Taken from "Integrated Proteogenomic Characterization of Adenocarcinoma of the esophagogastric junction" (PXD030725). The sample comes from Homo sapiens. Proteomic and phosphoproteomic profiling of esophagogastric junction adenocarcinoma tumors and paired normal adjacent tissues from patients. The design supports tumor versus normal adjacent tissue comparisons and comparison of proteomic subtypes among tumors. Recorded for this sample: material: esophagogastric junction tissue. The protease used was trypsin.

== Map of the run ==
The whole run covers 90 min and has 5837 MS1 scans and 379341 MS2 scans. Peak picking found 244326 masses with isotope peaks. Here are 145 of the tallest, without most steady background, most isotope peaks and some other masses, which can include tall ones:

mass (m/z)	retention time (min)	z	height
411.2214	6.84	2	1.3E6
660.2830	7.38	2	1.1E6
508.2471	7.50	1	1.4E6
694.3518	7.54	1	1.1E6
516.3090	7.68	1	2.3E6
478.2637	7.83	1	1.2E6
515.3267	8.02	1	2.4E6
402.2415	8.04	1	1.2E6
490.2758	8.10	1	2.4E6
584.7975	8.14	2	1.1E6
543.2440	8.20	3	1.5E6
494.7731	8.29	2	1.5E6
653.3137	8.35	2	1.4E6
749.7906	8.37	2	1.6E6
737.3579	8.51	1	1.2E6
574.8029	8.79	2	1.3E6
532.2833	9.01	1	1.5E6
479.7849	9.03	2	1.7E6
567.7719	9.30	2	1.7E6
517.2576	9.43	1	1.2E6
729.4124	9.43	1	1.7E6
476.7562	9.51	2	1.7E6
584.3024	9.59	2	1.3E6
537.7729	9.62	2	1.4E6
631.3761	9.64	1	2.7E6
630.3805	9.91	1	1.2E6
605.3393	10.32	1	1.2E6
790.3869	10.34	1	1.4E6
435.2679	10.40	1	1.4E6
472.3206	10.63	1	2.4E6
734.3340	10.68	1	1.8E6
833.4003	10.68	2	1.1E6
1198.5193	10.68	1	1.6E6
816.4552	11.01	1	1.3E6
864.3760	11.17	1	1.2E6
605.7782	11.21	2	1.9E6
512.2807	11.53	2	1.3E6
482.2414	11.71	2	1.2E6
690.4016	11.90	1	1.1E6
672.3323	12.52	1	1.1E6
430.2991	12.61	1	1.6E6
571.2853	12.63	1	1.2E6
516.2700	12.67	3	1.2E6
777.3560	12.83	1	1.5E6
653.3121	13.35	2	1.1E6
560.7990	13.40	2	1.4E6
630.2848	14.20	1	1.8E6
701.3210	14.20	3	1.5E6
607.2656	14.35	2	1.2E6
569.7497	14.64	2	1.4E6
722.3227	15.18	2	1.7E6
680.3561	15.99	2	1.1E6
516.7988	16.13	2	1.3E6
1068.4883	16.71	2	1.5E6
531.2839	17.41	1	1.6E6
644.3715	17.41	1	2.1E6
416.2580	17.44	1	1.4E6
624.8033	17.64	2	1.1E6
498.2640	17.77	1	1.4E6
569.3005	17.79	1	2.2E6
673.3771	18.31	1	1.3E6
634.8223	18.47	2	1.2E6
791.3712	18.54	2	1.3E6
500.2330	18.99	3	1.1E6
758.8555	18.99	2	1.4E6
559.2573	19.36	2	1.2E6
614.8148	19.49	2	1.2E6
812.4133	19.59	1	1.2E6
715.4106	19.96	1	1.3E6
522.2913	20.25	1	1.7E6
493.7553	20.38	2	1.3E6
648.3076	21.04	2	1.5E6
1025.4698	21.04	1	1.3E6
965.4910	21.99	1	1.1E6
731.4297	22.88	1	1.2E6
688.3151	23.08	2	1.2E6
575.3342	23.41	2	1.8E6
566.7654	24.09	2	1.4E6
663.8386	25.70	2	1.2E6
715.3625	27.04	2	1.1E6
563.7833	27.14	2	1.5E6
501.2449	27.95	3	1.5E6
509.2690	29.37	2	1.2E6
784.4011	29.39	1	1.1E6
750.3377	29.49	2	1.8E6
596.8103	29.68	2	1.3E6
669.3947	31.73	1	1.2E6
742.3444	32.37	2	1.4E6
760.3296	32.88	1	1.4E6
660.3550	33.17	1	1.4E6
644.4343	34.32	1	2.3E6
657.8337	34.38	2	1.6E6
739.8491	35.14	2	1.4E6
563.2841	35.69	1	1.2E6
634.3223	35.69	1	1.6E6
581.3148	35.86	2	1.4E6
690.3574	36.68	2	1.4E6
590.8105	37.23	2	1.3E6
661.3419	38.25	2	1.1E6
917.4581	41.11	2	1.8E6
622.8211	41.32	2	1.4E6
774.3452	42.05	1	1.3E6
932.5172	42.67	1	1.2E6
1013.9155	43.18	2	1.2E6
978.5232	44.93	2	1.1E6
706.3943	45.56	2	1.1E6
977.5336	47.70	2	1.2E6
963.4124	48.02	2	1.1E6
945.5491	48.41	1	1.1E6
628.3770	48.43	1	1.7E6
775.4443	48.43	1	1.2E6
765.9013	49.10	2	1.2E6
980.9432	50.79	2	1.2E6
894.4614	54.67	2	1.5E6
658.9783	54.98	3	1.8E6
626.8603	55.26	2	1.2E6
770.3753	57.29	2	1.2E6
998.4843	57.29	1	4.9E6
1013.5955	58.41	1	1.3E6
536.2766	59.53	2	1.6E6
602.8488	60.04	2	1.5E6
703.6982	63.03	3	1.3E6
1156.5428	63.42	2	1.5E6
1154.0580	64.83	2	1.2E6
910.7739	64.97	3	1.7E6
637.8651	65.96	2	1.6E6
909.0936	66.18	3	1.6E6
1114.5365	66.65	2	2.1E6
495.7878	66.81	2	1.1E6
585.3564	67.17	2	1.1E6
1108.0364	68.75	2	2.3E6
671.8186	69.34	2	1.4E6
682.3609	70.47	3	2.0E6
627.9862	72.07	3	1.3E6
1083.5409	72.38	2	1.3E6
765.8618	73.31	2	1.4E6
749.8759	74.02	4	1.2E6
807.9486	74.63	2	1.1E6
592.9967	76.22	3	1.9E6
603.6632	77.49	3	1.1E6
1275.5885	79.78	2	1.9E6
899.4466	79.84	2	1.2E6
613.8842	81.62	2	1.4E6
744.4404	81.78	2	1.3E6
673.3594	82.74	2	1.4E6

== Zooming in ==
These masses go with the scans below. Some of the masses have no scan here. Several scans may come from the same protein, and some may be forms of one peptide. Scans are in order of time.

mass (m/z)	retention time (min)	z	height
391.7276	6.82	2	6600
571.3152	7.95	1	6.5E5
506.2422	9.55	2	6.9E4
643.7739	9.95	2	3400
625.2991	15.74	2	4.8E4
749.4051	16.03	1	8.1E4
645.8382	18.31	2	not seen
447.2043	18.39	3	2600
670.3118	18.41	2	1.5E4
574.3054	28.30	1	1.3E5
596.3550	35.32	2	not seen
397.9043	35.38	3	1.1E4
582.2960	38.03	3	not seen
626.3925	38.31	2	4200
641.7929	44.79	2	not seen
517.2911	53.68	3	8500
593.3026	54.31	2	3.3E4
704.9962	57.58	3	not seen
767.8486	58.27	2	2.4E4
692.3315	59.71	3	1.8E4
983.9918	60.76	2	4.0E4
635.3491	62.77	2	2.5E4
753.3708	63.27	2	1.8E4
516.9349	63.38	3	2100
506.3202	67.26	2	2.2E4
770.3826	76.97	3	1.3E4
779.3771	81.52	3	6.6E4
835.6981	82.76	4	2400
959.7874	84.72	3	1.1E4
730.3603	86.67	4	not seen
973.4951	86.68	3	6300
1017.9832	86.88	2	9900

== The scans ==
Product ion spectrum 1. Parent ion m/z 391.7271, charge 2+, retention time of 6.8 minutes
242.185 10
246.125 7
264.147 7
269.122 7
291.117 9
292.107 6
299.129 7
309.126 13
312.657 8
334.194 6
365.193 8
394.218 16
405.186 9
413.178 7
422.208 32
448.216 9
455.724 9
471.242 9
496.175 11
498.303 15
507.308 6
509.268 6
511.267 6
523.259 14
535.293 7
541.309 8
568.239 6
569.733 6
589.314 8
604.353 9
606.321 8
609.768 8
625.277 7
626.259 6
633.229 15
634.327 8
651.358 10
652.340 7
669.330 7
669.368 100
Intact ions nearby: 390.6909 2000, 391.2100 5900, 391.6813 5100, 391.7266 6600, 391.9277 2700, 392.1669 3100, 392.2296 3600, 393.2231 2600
Proposed sequence: IGNHITK (95%)
Source protein: Insulin-degrading enzyme (IDE, P14735)
Fragment annotation: 498.303 -> y4 | 669.368 -> y6 | 422.208 -> b4 | 535.293 -> b5 | 651.358 -> y6-H2O | 652.340 -> y6-NH3 | 405.186 -> b4-NH3 | 394.218 -> a4 | 365.193 -> internal NHI

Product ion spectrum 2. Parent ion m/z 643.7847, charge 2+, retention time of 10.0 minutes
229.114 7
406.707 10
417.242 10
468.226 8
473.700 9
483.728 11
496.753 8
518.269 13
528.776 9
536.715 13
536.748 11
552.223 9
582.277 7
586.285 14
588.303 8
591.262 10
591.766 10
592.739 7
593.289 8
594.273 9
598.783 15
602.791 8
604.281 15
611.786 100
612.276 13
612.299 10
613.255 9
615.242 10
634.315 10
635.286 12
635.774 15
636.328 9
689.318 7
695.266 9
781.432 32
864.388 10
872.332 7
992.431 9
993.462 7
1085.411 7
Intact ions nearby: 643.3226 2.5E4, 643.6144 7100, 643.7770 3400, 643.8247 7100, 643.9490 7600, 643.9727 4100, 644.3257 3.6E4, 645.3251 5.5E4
Proposed sequence: DDM[+15.9949]QHQVLER (90%)
Source protein: Dedicator of cytokinesis protein 2 (DOCK2, Q92608)
Fragment annotation: 417.242 -> y3 | 781.432 -> y6 | 528.776 -> y8++ | 586.285 -> y9++ | 635.286 -> parent-NH3++

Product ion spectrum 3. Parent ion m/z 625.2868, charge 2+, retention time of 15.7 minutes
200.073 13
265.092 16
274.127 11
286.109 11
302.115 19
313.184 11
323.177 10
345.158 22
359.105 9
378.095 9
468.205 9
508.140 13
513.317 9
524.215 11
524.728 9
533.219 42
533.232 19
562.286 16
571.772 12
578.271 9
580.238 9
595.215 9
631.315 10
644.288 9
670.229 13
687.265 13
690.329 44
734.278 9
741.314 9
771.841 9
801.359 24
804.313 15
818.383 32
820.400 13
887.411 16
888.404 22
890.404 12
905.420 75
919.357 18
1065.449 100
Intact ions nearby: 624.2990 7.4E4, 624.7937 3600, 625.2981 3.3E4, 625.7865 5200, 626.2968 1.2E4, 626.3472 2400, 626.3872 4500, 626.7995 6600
Proposed sequence: ALC[+57.0215]SQEDIADK (99%)
Source protein: Phenylalanine--tRNA ligase beta subunit (FARSB, Q9NSD9)
Fragment annotation: 690.329 -> y6 | 818.383 -> y7 | 905.420 -> y8 | 1065.449 -> y9 | 533.232 -> y9++ | 345.158 -> b3 | 804.313 -> b7 | 801.359 -> y7-NH3 | 887.411 -> y8-H2O

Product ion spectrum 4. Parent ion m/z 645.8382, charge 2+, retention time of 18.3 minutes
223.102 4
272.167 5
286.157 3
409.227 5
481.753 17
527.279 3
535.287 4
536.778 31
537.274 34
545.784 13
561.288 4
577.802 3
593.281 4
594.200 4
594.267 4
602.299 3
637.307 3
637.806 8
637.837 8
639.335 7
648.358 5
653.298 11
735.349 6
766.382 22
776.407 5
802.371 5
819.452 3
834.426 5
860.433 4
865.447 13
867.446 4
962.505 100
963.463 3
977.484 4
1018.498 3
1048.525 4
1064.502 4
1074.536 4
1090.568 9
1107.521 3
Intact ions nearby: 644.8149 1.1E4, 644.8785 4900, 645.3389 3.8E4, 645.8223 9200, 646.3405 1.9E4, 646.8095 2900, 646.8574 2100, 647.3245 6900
Proposed sequence: TVQPVLDEHPR (99%)
Source protein: Dedicator of cytokinesis protein 2 (DOCK2, Q92608)
Fragment annotation: 272.167 -> y2 | 409.227 -> y3 | 653.298 -> y5 | 766.382 -> y6 | 865.447 -> y7 | 962.505 -> y8 | 481.753 -> y8++ | 1090.568 -> y9 | 545.784 -> y9++ | 536.778 -> y9-H2O++ | 537.274 -> y9-NH3++

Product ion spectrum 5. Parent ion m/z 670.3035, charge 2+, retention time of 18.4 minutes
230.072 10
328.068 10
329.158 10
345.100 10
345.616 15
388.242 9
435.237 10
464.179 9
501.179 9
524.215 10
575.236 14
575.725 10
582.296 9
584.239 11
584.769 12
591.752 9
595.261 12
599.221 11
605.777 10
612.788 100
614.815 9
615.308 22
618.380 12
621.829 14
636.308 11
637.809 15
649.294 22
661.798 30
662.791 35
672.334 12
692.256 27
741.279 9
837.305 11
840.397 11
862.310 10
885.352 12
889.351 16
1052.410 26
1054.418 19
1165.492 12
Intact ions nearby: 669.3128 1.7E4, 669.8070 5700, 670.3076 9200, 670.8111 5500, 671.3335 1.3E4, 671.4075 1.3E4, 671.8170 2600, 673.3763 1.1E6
Proposed sequence: DNNREEMYIR (99%)
Source protein: Dedicator of cytokinesis protein 2 (DOCK2, Q92608)
Fragment annotation: 582.296 -> y4 | 840.397 -> y6 | 612.788 -> y9++ | 889.351 -> b7 | 1052.410 -> b8 | 1165.492 -> b9 | 741.279 -> b6-NH3 | 661.798 -> parent-NH3++

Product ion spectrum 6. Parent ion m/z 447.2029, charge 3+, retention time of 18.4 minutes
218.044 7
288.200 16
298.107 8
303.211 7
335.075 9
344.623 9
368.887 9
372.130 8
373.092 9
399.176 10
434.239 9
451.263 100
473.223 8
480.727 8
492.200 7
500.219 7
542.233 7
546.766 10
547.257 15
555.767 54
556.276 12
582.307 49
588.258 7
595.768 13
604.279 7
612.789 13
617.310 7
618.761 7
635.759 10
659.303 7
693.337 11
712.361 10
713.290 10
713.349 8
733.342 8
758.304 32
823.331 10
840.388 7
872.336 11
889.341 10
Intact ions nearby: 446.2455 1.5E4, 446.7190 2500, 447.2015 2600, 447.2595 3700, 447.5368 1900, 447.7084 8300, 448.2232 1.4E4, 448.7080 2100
Same neutral mass as scan 5, in a different charge state and at about the same time. Shared peaks include scan 5's b7, y4, y6 and y9++.
Proposed sequence: DNNREEMYIR (99%)
Source protein: Dedicator of cytokinesis protein 2 (DOCK2, Q92608)
Fragment annotation: 288.200 -> y2 | 451.263 -> y3 | 582.307 -> y4 | 840.388 -> y6 | 555.767 -> y8++ | 612.789 -> y9++ | 500.219 -> b4 | 758.304 -> b6 | 889.341 -> b7 | 434.239 -> y3-NH3 | 693.337 -> y5-H2O | 546.766 -> y8-H2O++ | 547.257 -> y8-NH3++ | 604.279 -> y9-NH3++

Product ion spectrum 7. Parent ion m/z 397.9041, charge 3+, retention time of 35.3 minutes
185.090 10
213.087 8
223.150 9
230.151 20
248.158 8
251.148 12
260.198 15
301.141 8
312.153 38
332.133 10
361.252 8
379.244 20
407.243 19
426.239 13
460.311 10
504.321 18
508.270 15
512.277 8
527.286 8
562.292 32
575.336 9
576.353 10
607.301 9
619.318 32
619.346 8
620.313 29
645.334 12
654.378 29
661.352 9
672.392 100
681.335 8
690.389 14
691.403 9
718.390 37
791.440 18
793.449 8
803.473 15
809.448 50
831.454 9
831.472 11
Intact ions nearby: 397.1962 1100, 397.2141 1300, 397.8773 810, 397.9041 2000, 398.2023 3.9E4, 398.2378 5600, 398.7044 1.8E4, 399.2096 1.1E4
Proposed sequence: LGVLHPDVITK (99%)
Source protein: Phenylalanine--tRNA ligase beta subunit (FARSB, Q9NSD9)
Fragment annotation: 248.158 -> y2 | 460.311 -> y4 | 575.336 -> y5 | 672.392 -> y6 | 809.448 -> y7 | 831.472 -> b8 | 230.151 -> y2-H2O | 654.378 -> y6-H2O | 791.440 -> y7-H2O | 803.473 -> a8 | 312.153 -> internal PDV

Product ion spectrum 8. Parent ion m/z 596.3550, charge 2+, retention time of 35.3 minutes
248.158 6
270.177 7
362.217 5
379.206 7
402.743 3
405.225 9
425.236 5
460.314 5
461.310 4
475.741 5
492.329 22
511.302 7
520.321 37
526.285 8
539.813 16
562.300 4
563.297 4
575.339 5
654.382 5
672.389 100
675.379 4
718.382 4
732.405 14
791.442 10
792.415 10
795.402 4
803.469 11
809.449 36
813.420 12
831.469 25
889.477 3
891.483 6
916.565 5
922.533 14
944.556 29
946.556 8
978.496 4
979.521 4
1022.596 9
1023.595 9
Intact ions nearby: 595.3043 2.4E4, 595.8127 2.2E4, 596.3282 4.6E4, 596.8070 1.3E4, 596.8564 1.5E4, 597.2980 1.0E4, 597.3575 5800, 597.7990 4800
The same neutral mass as scan 7, at another charge and at about the same time. Shared peaks include scan 7's b8, y2, y4, y5, y6 and y7.
Proposed sequence: LGVLHPDVITK (99%)
Source protein: Phenylalanine--tRNA ligase beta subunit (FARSB, Q9NSD9)
Fragment annotation: 248.158 -> y2 | 460.314 -> y4 | 575.339 -> y5 | 672.389 -> y6 | 809.449 -> y7 | 405.225 -> y7++ | 922.533 -> y8 | 511.302 -> y9++ | 539.813 -> y10++ | 270.177 -> b3 | 520.321 -> b5 | 732.405 -> b7 | 831.469 -> b8 | 944.556 -> b9 | 654.382 -> y6-H2O | 791.442 -> y7-H2O | 792.415 -> y7-NH3 | 492.329 -> a5 | 803.469 -> a8 | 425.236 -> internal PDVI | 526.285 -> internal PDVIT

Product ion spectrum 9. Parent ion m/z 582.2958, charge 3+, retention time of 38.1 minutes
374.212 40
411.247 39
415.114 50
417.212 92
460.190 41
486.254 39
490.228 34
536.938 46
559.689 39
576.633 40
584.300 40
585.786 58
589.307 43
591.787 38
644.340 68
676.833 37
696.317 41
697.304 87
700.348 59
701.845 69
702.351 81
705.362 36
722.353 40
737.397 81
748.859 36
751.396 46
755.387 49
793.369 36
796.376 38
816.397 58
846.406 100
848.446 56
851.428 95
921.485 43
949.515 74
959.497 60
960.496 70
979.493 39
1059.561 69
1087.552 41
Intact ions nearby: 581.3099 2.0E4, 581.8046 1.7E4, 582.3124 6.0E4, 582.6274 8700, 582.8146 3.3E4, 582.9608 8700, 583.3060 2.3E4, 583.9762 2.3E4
Proposed sequence: ITQDSLQLEQFSHAK (99%)
Source protein: Dedicator of cytokinesis protein 2 (DOCK2, Q92608)
Fragment annotation: 589.307 -> y5 | 846.406 -> y7 | 959.497 -> y8 | 1087.552 -> y9 | 644.340 -> y11++ | 701.845 -> y12++ | 816.397 -> y14++ | 700.348 -> y6-NH3 | 576.633 -> parent-NH3+++ | 702.351 -> y12++ isotope | 960.496 -> y8 isotope

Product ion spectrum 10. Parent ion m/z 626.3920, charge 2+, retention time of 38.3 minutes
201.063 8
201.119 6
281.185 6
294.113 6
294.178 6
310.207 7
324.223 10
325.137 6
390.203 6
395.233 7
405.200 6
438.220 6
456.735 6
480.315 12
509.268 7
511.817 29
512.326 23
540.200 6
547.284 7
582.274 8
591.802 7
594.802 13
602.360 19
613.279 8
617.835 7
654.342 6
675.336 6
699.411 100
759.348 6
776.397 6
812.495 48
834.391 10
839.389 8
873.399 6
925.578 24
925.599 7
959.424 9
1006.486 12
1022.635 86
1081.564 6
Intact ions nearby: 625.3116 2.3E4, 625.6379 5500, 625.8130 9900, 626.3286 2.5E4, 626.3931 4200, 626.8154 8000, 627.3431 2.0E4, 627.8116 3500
Proposed sequence: TKPLLPSQLVR (99%)
Source protein: Insulin-degrading enzyme (IDE, P14735)
Fragment annotation: 602.360 -> y5 | 699.411 -> y6 | 812.495 -> y7 | 925.578 -> y8 | 1022.635 -> y9 | 511.817 -> y9++

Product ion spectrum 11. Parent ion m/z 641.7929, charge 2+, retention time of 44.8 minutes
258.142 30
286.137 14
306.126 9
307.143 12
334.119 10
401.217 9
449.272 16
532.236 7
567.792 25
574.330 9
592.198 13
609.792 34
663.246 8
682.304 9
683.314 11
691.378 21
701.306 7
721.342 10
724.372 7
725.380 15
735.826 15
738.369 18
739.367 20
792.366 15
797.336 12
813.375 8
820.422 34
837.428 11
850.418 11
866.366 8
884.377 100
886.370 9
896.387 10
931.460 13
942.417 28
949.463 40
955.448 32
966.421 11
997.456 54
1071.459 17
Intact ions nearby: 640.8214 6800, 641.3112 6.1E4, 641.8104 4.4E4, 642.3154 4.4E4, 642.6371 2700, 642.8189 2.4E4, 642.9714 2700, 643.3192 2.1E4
Proposed sequence: M[+15.9949]WEEAISLC[+57.0215]K (99%)
Source protein: Dedicator of cytokinesis protein 2 (DOCK2, Q92608)
Fragment annotation: 307.143 -> y2 | 691.378 -> y6 | 820.422 -> y7 | 949.463 -> y8 | 334.119 -> b2 | 663.246 -> b5 | 931.460 -> y8-H2O | 306.126 -> a2 | 609.792 -> parent-CH4SO++

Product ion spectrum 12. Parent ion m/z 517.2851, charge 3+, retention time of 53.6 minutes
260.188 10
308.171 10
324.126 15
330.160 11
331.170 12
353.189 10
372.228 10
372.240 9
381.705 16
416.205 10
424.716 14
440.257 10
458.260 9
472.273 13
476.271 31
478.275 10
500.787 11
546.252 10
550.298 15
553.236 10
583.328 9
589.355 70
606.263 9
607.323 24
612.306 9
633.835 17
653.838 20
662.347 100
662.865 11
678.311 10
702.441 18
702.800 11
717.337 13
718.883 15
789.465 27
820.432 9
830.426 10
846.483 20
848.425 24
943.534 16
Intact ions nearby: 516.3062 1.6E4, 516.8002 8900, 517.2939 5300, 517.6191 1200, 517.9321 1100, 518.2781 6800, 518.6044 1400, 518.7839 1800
Proposed sequence: LIGHEGPGSLLSELK (99%)
Source protein: Insulin-degrading enzyme (IDE, P14735)
Fragment annotation: 476.271 -> y4 | 589.355 -> y5 | 702.441 -> y6 | 789.465 -> y7 | 846.483 -> y8 | 943.534 -> y9 | 472.273 -> y9++ | 500.787 -> y10++ | 633.835 -> y12++ | 662.347 -> y13++ | 718.883 -> y14++ | 550.298 -> b5 | 607.323 -> b6 | 848.425 -> b9 | 424.716 -> b9++ | 458.260 -> y4-H2O | 653.838 -> y13-NH3++ | 830.426 -> b9-H2O | 820.432 -> a9 | 308.171 -> internal IGH

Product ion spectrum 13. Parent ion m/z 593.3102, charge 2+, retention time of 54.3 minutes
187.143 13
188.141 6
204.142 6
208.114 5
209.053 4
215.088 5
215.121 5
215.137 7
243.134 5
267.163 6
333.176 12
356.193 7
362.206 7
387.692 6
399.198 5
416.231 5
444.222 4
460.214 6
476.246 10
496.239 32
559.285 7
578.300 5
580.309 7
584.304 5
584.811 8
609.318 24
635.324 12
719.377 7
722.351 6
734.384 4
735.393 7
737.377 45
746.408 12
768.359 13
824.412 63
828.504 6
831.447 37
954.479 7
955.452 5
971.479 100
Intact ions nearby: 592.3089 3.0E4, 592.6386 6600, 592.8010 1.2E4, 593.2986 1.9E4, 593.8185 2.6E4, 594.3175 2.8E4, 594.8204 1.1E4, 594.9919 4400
Proposed sequence: TLFSQLYEGK (99%)
Source protein: Dedicator of cytokinesis protein 2 (DOCK2, Q92608)
Fragment annotation: 333.176 -> y3 | 496.239 -> y4 | 609.318 -> y5 | 737.377 -> y6 | 824.412 -> y7 | 971.479 -> y8 | 215.137 -> b2 | 362.206 -> b3 | 719.377 -> y6-H2O | 559.285 -> b5-H2O | 187.143 -> a2 | 584.304 -> parent-H2O++ | 476.246 -> internal LFSQ

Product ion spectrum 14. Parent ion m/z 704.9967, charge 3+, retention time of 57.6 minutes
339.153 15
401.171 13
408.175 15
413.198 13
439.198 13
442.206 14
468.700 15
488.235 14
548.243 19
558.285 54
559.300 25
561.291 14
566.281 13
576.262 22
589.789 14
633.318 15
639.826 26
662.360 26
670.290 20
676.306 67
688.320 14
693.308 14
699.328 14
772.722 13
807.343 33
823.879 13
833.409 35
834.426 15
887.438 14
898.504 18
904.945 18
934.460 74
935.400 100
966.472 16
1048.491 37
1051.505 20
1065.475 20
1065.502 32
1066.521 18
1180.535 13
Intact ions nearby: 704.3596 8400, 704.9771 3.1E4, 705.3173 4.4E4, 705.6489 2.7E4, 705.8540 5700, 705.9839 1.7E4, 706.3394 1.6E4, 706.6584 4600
Proposed sequence: REDFQMQLMTQFPNAEK (99%)
Source protein: Dedicator of cytokinesis protein 2 (DOCK2, Q92608)
Fragment annotation: 558.285 -> y5 | 833.409 -> y7 | 934.460 -> y8 | 1065.502 -> y9 | 589.789 -> y10++ | 401.171 -> b3 | 548.243 -> b4 | 676.306 -> b5 | 807.343 -> b6 | 935.400 -> b7 | 1048.491 -> b8 | 688.320 -> y6-NH3 | 699.328 -> parent-NH3+++

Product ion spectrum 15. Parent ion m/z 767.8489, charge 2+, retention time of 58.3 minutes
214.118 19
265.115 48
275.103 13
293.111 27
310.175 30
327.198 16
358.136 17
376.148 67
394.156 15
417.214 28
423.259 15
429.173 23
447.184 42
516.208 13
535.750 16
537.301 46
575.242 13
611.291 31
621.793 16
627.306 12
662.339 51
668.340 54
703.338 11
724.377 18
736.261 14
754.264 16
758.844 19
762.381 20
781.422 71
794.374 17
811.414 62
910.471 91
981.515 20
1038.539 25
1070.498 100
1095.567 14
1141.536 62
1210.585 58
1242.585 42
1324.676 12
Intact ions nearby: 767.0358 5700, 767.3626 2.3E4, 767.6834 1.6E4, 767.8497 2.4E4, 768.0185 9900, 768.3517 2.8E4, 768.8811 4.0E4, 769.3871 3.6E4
Proposed sequence: EYTAC[+57.0215]ELMNIYK (99%)
Source protein: Phenylalanine--tRNA ligase beta subunit (FARSB, Q9NSD9)
Fragment annotation: 310.175 -> y2 | 423.259 -> y3 | 537.301 -> y4 | 668.340 -> y5 | 781.422 -> y6 | 910.471 -> y7 | 1070.498 -> y8 | 535.750 -> y8++ | 1141.536 -> y9 | 1242.585 -> y10 | 621.793 -> y10++ | 293.111 -> b2 | 394.156 -> b3 | 754.264 -> b6 | 275.103 -> b2-H2O | 376.148 -> b3-H2O | 447.184 -> b4-H2O | 736.261 -> b6-H2O | 265.115 -> a2 | 758.844 -> parent-H2O++

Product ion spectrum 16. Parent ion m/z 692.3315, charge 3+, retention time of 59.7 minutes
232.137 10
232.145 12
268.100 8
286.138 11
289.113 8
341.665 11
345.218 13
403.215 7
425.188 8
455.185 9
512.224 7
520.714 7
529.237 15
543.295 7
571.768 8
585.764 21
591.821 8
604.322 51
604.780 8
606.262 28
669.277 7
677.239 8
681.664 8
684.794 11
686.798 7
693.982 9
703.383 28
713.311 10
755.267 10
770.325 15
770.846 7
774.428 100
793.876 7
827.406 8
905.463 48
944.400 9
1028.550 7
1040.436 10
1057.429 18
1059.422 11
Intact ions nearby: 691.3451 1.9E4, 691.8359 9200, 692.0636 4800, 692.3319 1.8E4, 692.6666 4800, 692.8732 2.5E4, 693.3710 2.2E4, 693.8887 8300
Proposed sequence: FHSAYYSSNLMAVC[+57.0215]VLGR (90%)
Source protein: Insulin-degrading enzyme (IDE, P14735)
Fragment annotation: 232.137 -> y2 | 345.218 -> y3 | 604.322 -> y5 | 703.383 -> y6 | 774.428 -> y7 | 905.463 -> y8 | 606.262 -> b5 | 1057.429 -> b9 | 585.764 -> b10++ | 686.798 -> b12++ | 425.188 -> b4-H2O | 520.714 -> b9-NH3++ | 289.113 -> internal SSN

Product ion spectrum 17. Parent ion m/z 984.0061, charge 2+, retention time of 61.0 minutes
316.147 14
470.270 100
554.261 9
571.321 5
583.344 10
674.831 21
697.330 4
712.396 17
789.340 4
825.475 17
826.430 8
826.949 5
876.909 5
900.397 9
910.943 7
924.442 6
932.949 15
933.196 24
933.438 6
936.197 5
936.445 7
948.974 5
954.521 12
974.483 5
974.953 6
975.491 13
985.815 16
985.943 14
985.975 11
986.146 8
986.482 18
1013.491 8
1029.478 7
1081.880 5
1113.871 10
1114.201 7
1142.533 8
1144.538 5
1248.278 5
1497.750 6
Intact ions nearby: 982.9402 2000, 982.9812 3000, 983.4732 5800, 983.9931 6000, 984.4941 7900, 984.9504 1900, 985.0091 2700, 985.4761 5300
Proposed sequence: SEVIGDGNQIEIEIPPTR (90%)
Source protein: Phenylalanine--tRNA ligase beta subunit (FARSB, Q9NSD9)
Fragment annotation: 470.270 -> y4 | 712.396 -> y6 | 825.475 -> y7 | 954.521 -> y8 | 826.430 -> y15++ | 316.147 -> b3 | 900.397 -> b9 | 1013.491 -> b10 | 1142.533 -> b11 | 1497.750 -> b14 | 975.491 -> parent-NH3++

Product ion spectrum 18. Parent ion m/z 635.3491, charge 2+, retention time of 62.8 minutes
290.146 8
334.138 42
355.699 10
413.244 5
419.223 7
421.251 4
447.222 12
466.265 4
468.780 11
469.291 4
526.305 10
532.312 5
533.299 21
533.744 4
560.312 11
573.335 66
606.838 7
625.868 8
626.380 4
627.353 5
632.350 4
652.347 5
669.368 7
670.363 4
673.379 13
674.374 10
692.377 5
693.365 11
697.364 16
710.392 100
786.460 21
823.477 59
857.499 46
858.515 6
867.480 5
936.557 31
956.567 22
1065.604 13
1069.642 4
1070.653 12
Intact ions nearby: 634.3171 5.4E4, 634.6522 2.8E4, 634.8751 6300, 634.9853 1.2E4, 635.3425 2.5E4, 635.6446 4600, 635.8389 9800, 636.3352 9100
Proposed sequence: GFEIIHGLLDR (99%)
Source protein: Phenylalanine--tRNA ligase beta subunit (FARSB, Q9NSD9)
Fragment annotation: 290.146 -> y2 | 573.335 -> y5 | 710.392 -> y6 | 355.699 -> y6++ | 823.477 -> y7 | 936.557 -> y8 | 468.780 -> y8++ | 1065.604 -> y9 | 533.299 -> y9++ | 606.838 -> y10++ | 334.138 -> b3 | 447.222 -> b4 | 560.312 -> b5 | 697.364 -> b6 | 867.480 -> b8 | 692.377 -> y6-H2O | 693.365 -> y6-NH3 | 532.312 -> a5 | 669.368 -> a6 | 421.251 -> internal IIHG

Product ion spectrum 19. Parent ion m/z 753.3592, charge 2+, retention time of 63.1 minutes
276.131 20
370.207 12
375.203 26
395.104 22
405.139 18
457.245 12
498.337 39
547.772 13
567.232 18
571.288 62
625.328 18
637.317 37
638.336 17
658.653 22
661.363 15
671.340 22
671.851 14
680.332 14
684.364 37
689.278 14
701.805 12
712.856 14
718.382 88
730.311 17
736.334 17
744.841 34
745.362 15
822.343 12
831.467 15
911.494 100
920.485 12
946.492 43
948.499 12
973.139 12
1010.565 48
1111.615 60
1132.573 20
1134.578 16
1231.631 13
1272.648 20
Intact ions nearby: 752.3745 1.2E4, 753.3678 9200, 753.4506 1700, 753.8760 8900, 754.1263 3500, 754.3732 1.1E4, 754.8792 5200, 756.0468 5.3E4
Proposed sequence: M[+15.9949]SC[+57.0215]TVNLLNFYK (99%)
Source protein: Dedicator of cytokinesis protein 2 (DOCK2, Q92608)
Fragment annotation: 457.245 -> y3 | 571.288 -> y4 | 684.364 -> y5 | 911.494 -> y7 | 1010.565 -> y8 | 1111.615 -> y9 | 395.104 -> b3 | 822.343 -> b7 | 671.340 -> y11-NH3++ | 744.841 -> parent-NH3++ | 375.203 -> internal LNF

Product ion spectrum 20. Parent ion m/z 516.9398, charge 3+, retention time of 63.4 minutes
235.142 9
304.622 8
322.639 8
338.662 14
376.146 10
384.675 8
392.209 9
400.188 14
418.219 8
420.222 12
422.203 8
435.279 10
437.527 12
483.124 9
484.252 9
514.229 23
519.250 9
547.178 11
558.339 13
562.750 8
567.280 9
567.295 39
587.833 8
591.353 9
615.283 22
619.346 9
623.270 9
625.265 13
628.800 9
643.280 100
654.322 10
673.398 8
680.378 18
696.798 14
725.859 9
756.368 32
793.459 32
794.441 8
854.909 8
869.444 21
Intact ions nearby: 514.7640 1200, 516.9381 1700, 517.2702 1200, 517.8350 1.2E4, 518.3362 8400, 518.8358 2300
Proposed sequence: RQDNEILIFWSK (99%)
Source protein: C-reactive protein (CRP, P02741)
Fragment annotation: 420.222 -> y3 | 567.295 -> y4 | 680.378 -> y5 | 793.459 -> y6 | 400.188 -> b3 | 514.229 -> b4 | 643.280 -> b5 | 756.368 -> b6 | 869.444 -> b7 | 625.265 -> b5-H2O | 615.283 -> a5

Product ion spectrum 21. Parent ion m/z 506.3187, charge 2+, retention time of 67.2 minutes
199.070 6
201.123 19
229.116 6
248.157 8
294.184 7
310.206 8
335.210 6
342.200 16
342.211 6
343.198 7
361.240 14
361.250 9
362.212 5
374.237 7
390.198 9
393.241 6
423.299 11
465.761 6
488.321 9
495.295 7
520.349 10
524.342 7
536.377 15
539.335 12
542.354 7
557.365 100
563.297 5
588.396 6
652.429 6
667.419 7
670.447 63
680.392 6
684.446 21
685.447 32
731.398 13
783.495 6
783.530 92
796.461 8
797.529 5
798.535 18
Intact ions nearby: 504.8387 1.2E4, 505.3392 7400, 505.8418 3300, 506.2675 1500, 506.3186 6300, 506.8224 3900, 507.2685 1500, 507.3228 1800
Proposed sequence: DILLPVITK (99%)
Source protein: Dedicator of cytokinesis protein 2 (DOCK2, Q92608)
Fragment annotation: 248.157 -> y2 | 361.240 -> y3 | 557.365 -> y5 | 670.447 -> y6 | 783.530 -> y7 | 229.116 -> b2 | 342.200 -> b3 | 652.429 -> y6-H2O | 201.123 -> a2

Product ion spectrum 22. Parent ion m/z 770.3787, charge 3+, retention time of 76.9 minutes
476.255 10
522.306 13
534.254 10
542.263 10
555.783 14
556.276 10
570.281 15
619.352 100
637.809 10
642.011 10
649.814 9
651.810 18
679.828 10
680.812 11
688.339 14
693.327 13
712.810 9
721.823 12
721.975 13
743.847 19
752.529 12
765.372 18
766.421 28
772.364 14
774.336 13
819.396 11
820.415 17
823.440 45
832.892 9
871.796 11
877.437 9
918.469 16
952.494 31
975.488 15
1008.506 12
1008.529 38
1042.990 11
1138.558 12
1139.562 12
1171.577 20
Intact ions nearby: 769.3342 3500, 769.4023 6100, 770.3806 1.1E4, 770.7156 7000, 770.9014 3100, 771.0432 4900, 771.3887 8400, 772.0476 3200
Proposed sequence: PKPDYFAVGYYGQGFPSFLR (99%)
Source protein: Dedicator of cytokinesis protein 2 (DOCK2, Q92608)
Fragment annotation: 522.306 -> y4 | 619.352 -> y5 | 766.421 -> y6 | 823.440 -> y7 | 476.255 -> y8++ | 1008.529 -> y9 | 1171.577 -> y10 | 819.396 -> b7 | 918.469 -> b8 | 975.488 -> b9 | 1138.558 -> b10 | 679.828 -> b12++ | 743.847 -> b13++ | 772.364 -> b14++ | 1139.562 -> b10 isotope

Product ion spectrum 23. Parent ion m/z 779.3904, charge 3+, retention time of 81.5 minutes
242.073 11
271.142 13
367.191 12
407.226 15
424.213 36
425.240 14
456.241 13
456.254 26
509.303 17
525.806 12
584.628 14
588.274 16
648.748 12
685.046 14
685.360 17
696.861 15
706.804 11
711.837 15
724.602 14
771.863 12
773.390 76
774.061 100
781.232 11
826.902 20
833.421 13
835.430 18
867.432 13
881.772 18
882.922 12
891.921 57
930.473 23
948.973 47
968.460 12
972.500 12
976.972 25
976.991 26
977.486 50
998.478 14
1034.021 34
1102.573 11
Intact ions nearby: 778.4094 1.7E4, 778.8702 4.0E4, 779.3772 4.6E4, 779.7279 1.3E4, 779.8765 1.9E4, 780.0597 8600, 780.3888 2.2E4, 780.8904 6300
Proposed sequence: QAALGIMQMVEDTLIEHAHTK (75%); alternatively something unlisted (25%)
Source protein: Insulin-degrading enzyme (IDE, P14735), if the peptide is right
Fragment annotation: 456.254 -> y4 | 835.430 -> y7 | 696.861 -> y12++ | 891.921 -> y15++ | 976.991 -> y17++ | 271.142 -> b3 | 685.360 -> b7 | 882.922 -> y15-H2O++ | 968.460 -> y17-NH3++ | 367.191 -> b4-NH3 | 424.213 -> b5-NH3 | 773.390 -> parent-H2O+++ | 977.486 -> y17++ isotope

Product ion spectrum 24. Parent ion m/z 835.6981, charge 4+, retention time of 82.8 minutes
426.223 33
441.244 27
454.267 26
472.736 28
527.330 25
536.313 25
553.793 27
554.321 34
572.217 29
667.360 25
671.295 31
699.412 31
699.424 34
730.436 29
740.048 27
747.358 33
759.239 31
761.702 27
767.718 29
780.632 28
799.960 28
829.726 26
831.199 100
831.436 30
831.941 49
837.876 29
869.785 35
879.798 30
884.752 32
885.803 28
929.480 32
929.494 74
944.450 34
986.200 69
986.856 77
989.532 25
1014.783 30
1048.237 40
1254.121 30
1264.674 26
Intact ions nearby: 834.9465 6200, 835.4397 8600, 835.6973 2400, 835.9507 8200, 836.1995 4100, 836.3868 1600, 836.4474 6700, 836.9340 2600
Proposed sequence: QAALGIMQMVEDTLIEHAHTKPLLPSQLVR (60%); alternatively something unlisted (40%)
Source protein: Insulin-degrading enzyme (IDE, P14735), if the peptide is right
Fragment annotation: 699.412 -> y6 | 730.436 -> y13++ | 885.803 -> y23+++ | 929.494 -> y24+++ | 986.200 -> y26+++ | 441.244 -> b5 | 554.321 -> b6 | 1264.674 -> b23++ | 536.313 -> b6-H2O | 667.360 -> b7-H2O | 831.199 -> parent-H2O++++ | 831.436 -> parent-NH3++++

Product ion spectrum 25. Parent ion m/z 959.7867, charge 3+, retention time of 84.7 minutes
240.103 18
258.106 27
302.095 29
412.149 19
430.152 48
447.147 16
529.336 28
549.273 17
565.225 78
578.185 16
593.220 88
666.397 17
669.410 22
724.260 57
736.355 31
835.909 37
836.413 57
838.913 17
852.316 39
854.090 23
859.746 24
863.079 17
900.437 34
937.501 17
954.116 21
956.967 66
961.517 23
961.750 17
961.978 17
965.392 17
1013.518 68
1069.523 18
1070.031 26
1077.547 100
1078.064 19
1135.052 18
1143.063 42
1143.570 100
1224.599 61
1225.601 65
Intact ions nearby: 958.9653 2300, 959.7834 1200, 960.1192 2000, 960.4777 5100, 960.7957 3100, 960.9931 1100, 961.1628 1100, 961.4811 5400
Proposed sequence: GDEQYMQLLESILMEC[+57.0215]AAEHPTIAK (99%)
Source protein: Dedicator of cytokinesis protein 2 (DOCK2, Q92608)
Fragment annotation: 529.336 -> y5 | 666.397 -> y6 | 937.501 -> y9 | 549.273 -> y10++ | 835.909 -> y15++ | 900.437 -> y16++ | 956.967 -> y17++ | 1013.518 -> y18++ | 1077.547 -> y19++ | 1143.063 -> y20++ | 1224.599 -> y21++ | 302.095 -> b3 | 430.152 -> b4 | 593.220 -> b5 | 724.260 -> b6 | 852.316 -> b7 | 965.392 -> b8 | 412.149 -> b4-H2O | 565.225 -> a5 | 954.116 -> parent-NH3+++ | 258.106 -> internal EQ | 836.413 -> y15++ isotope | 1143.570 -> y20++ isotope

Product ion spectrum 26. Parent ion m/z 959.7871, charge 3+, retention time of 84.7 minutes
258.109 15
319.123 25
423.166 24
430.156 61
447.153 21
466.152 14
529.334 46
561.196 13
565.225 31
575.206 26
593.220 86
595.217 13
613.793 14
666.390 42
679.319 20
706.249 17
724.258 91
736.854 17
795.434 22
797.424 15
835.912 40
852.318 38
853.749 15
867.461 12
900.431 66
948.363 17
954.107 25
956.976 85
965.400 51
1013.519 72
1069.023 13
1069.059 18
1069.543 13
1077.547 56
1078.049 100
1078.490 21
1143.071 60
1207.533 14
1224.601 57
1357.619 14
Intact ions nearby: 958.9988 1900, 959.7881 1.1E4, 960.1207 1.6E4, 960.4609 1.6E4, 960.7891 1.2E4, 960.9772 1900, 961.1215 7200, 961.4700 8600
Same precursor as scan 25 and at about the same time. The peaks in common include that scan's y6, y15++, y16++, y17++, y18++, y19++, y20++ and y21++.
Proposed sequence: GDEQYMQLLESILMEC[+57.0215]AAEHPTIAK (99%)
Source protein: Dedicator of cytokinesis protein 2 (DOCK2, Q92608)
Fragment annotation: 529.334 -> y5 | 666.390 -> y6 | 795.434 -> y7 | 613.793 -> y11++ | 1357.619 -> y12 | 679.319 -> y12++ | 835.912 -> y15++ | 900.431 -> y16++ | 956.976 -> y17++ | 1013.519 -> y18++ | 1077.547 -> y19++ | 1143.071 -> y20++ | 1224.601 -> y21++ | 430.156 -> b4 | 593.220 -> b5 | 724.258 -> b6 | 852.318 -> b7 | 965.400 -> b8 | 1078.490 -> b9 | 1207.533 -> b10 | 575.206 -> b5-H2O | 706.249 -> b6-H2O | 565.225 -> a5 | 954.107 -> parent-NH3+++ | 258.109 -> internal EQ | 423.166 -> internal QYM | 1078.049 -> y19++ isotope

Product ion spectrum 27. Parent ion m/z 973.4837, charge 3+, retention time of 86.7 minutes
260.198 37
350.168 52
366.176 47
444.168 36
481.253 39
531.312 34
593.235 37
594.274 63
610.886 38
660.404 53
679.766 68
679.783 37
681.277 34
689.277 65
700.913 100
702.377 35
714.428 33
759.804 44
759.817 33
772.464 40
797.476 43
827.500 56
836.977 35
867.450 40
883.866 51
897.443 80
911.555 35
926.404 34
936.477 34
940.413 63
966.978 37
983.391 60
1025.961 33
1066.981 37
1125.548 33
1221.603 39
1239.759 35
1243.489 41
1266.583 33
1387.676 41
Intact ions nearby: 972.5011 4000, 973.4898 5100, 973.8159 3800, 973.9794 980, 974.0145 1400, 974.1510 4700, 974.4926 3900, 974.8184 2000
Proposed sequence: DLHLDC[+57.0215]DNYTEAAYTLLLHTWLLK (90%)
Source protein: Dedicator of cytokinesis protein 2 (DOCK2, Q92608)
Fragment annotation: 260.198 -> y2 | 660.404 -> y5 | 797.476 -> y6 | 700.913 -> y11++ | 366.176 -> b3 | 983.391 -> b8 | 759.817 -> b13++ | 679.766 -> b11-H2O++

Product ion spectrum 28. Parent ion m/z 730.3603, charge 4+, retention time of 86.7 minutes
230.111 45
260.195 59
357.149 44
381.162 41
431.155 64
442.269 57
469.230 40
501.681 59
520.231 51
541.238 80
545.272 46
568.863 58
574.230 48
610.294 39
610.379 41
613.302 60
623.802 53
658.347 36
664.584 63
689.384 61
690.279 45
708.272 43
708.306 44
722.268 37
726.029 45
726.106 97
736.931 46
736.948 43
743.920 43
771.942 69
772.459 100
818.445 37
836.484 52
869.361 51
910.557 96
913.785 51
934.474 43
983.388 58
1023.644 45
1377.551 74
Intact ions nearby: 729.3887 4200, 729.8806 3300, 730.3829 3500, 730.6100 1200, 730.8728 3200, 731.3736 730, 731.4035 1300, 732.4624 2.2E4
Proposed sequence: DLHLDC[+57.0215]DNYTEAAYTLLLHTWLLK (90%)
Source protein: Dedicator of cytokinesis protein 2 (DOCK2, Q92608)
Fragment annotation: 260.195 -> y2 | 910.557 -> y7 | 1023.644 -> y8 | 568.863 -> y9++ | 771.942 -> y13++ | 836.484 -> y14++ | 869.361 -> b7 | 983.388 -> b8 | 610.379 -> y10-H2O++ | 726.106 -> parent-NH3++++

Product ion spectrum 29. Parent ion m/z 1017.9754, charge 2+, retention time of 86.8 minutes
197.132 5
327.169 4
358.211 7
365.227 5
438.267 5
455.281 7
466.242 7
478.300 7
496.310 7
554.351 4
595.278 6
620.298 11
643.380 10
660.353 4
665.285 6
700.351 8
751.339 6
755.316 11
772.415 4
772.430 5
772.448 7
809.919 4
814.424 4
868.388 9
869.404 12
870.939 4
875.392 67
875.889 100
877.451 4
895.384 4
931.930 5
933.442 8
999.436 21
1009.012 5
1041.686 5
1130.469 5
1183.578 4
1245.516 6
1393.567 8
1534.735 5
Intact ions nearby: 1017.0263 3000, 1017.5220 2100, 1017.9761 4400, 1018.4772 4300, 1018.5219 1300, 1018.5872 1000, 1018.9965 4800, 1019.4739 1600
Proposed sequence: ATIPIFFDMMLC[+57.0215]EYQR (99%)
Source protein: Dedicator of cytokinesis protein 2 (DOCK2, Q92608)
Fragment annotation: 466.242 -> y3 | 595.278 -> y4 | 755.316 -> y5 | 868.388 -> y6 | 999.436 -> y7 | 1130.469 -> y8 | 1245.516 -> y9 | 875.392 -> y13++ | 931.930 -> y14++ | 496.310 -> b5 | 643.380 -> b6 | 478.300 -> b5-H2O | 772.448 -> b7-H2O | 358.211 -> internal PIF | 875.889 -> y13++ isotope

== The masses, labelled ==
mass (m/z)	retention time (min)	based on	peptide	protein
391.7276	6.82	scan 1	IGNHITK	IDE
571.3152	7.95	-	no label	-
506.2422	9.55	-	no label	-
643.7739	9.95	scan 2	DDM[+15.9949]QHQVLER	DOCK2
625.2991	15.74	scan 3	ALC[+57.0215]SQEDIADK	FARSB
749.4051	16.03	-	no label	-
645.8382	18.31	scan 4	TVQPVLDEHPR	DOCK2
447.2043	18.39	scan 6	DNNREEMYIR	DOCK2
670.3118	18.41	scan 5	DNNREEMYIR	DOCK2
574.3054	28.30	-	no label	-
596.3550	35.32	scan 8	LGVLHPDVITK	FARSB
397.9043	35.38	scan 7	LGVLHPDVITK	FARSB
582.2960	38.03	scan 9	ITQDSLQLEQFSHAK	DOCK2
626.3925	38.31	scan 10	TKPLLPSQLVR	IDE
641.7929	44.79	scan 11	M[+15.9949]WEEAISLC[+57.0215]K	DOCK2
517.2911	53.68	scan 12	LIGHEGPGSLLSELK	IDE
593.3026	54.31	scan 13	TLFSQLYEGK	DOCK2
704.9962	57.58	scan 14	REDFQMQLMTQFPNAEK	DOCK2
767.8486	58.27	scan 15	EYTAC[+57.0215]ELMNIYK	FARSB
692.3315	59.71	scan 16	FHSAYYSSNLMAVC[+57.0215]VLGR	IDE
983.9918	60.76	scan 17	SEVIGDGNQIEIEIPPTR	FARSB
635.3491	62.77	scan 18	GFEIIHGLLDR	FARSB
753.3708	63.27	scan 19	M[+15.9949]SC[+57.0215]TVNLLNFYK	DOCK2
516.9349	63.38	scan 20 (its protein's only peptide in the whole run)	RQDNEILIFWSK	CRP (rests on one peptide)
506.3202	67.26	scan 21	DILLPVITK	DOCK2
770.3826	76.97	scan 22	PKPDYFAVGYYGQGFPSFLR	DOCK2
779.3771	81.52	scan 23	QAALGIMQMVEDTLIEHAHTK (uncertain)	IDE, if the peptide is right
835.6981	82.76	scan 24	QAALGIMQMVEDTLIEHAHTKPLLPSQLVR (uncertain)	IDE, if the peptide is right
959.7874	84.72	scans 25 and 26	GDEQYMQLLESILMEC[+57.0215]AAEHPTIAK	DOCK2
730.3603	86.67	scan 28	DLHLDC[+57.0215]DNYTEAAYTLLLHTWLLK	DOCK2
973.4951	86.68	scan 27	DLHLDC[+57.0215]DNYTEAAYTLLLHTWLLK	DOCK2
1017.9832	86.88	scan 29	ATIPIFFDMMLC[+57.0215]EYQR	DOCK2

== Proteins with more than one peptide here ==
- Scans 1, 10, 12 and 16: 4 peptides of Insulin-degrading enzyme (IDE, P14735). These scans cover residues 50-56, 244-261, 337-351 and 755-765 of its 1019 residues. Scans 23 and 24 may belong here too.
- Scans 2, 4, 5, 6, 9, 11, 13, 14, 19, 21, 22, 25, 26, 27, 28 and 29: 13 peptides of Dedicator of cytokinesis protein 2 (DOCK2, Q92608). These scans cover residues 752-761, 855-863, 873-882, 1037-1051, 1106-1121, 1145-1169, 1201-1222, 1229-1252, 1293-1302, 1338-1357, 1371-1387 and 1410-1420 of its 1830 residues.
- Scans 3, 7, 8, 15, 17 and 18: 5 peptides of Phenylalanine--tRNA ligase beta subunit (FARSB, Q9NSD9). These scans cover residues 191-202, 338-355, 416-426, 507-517 and 561-571 of its 589 residues.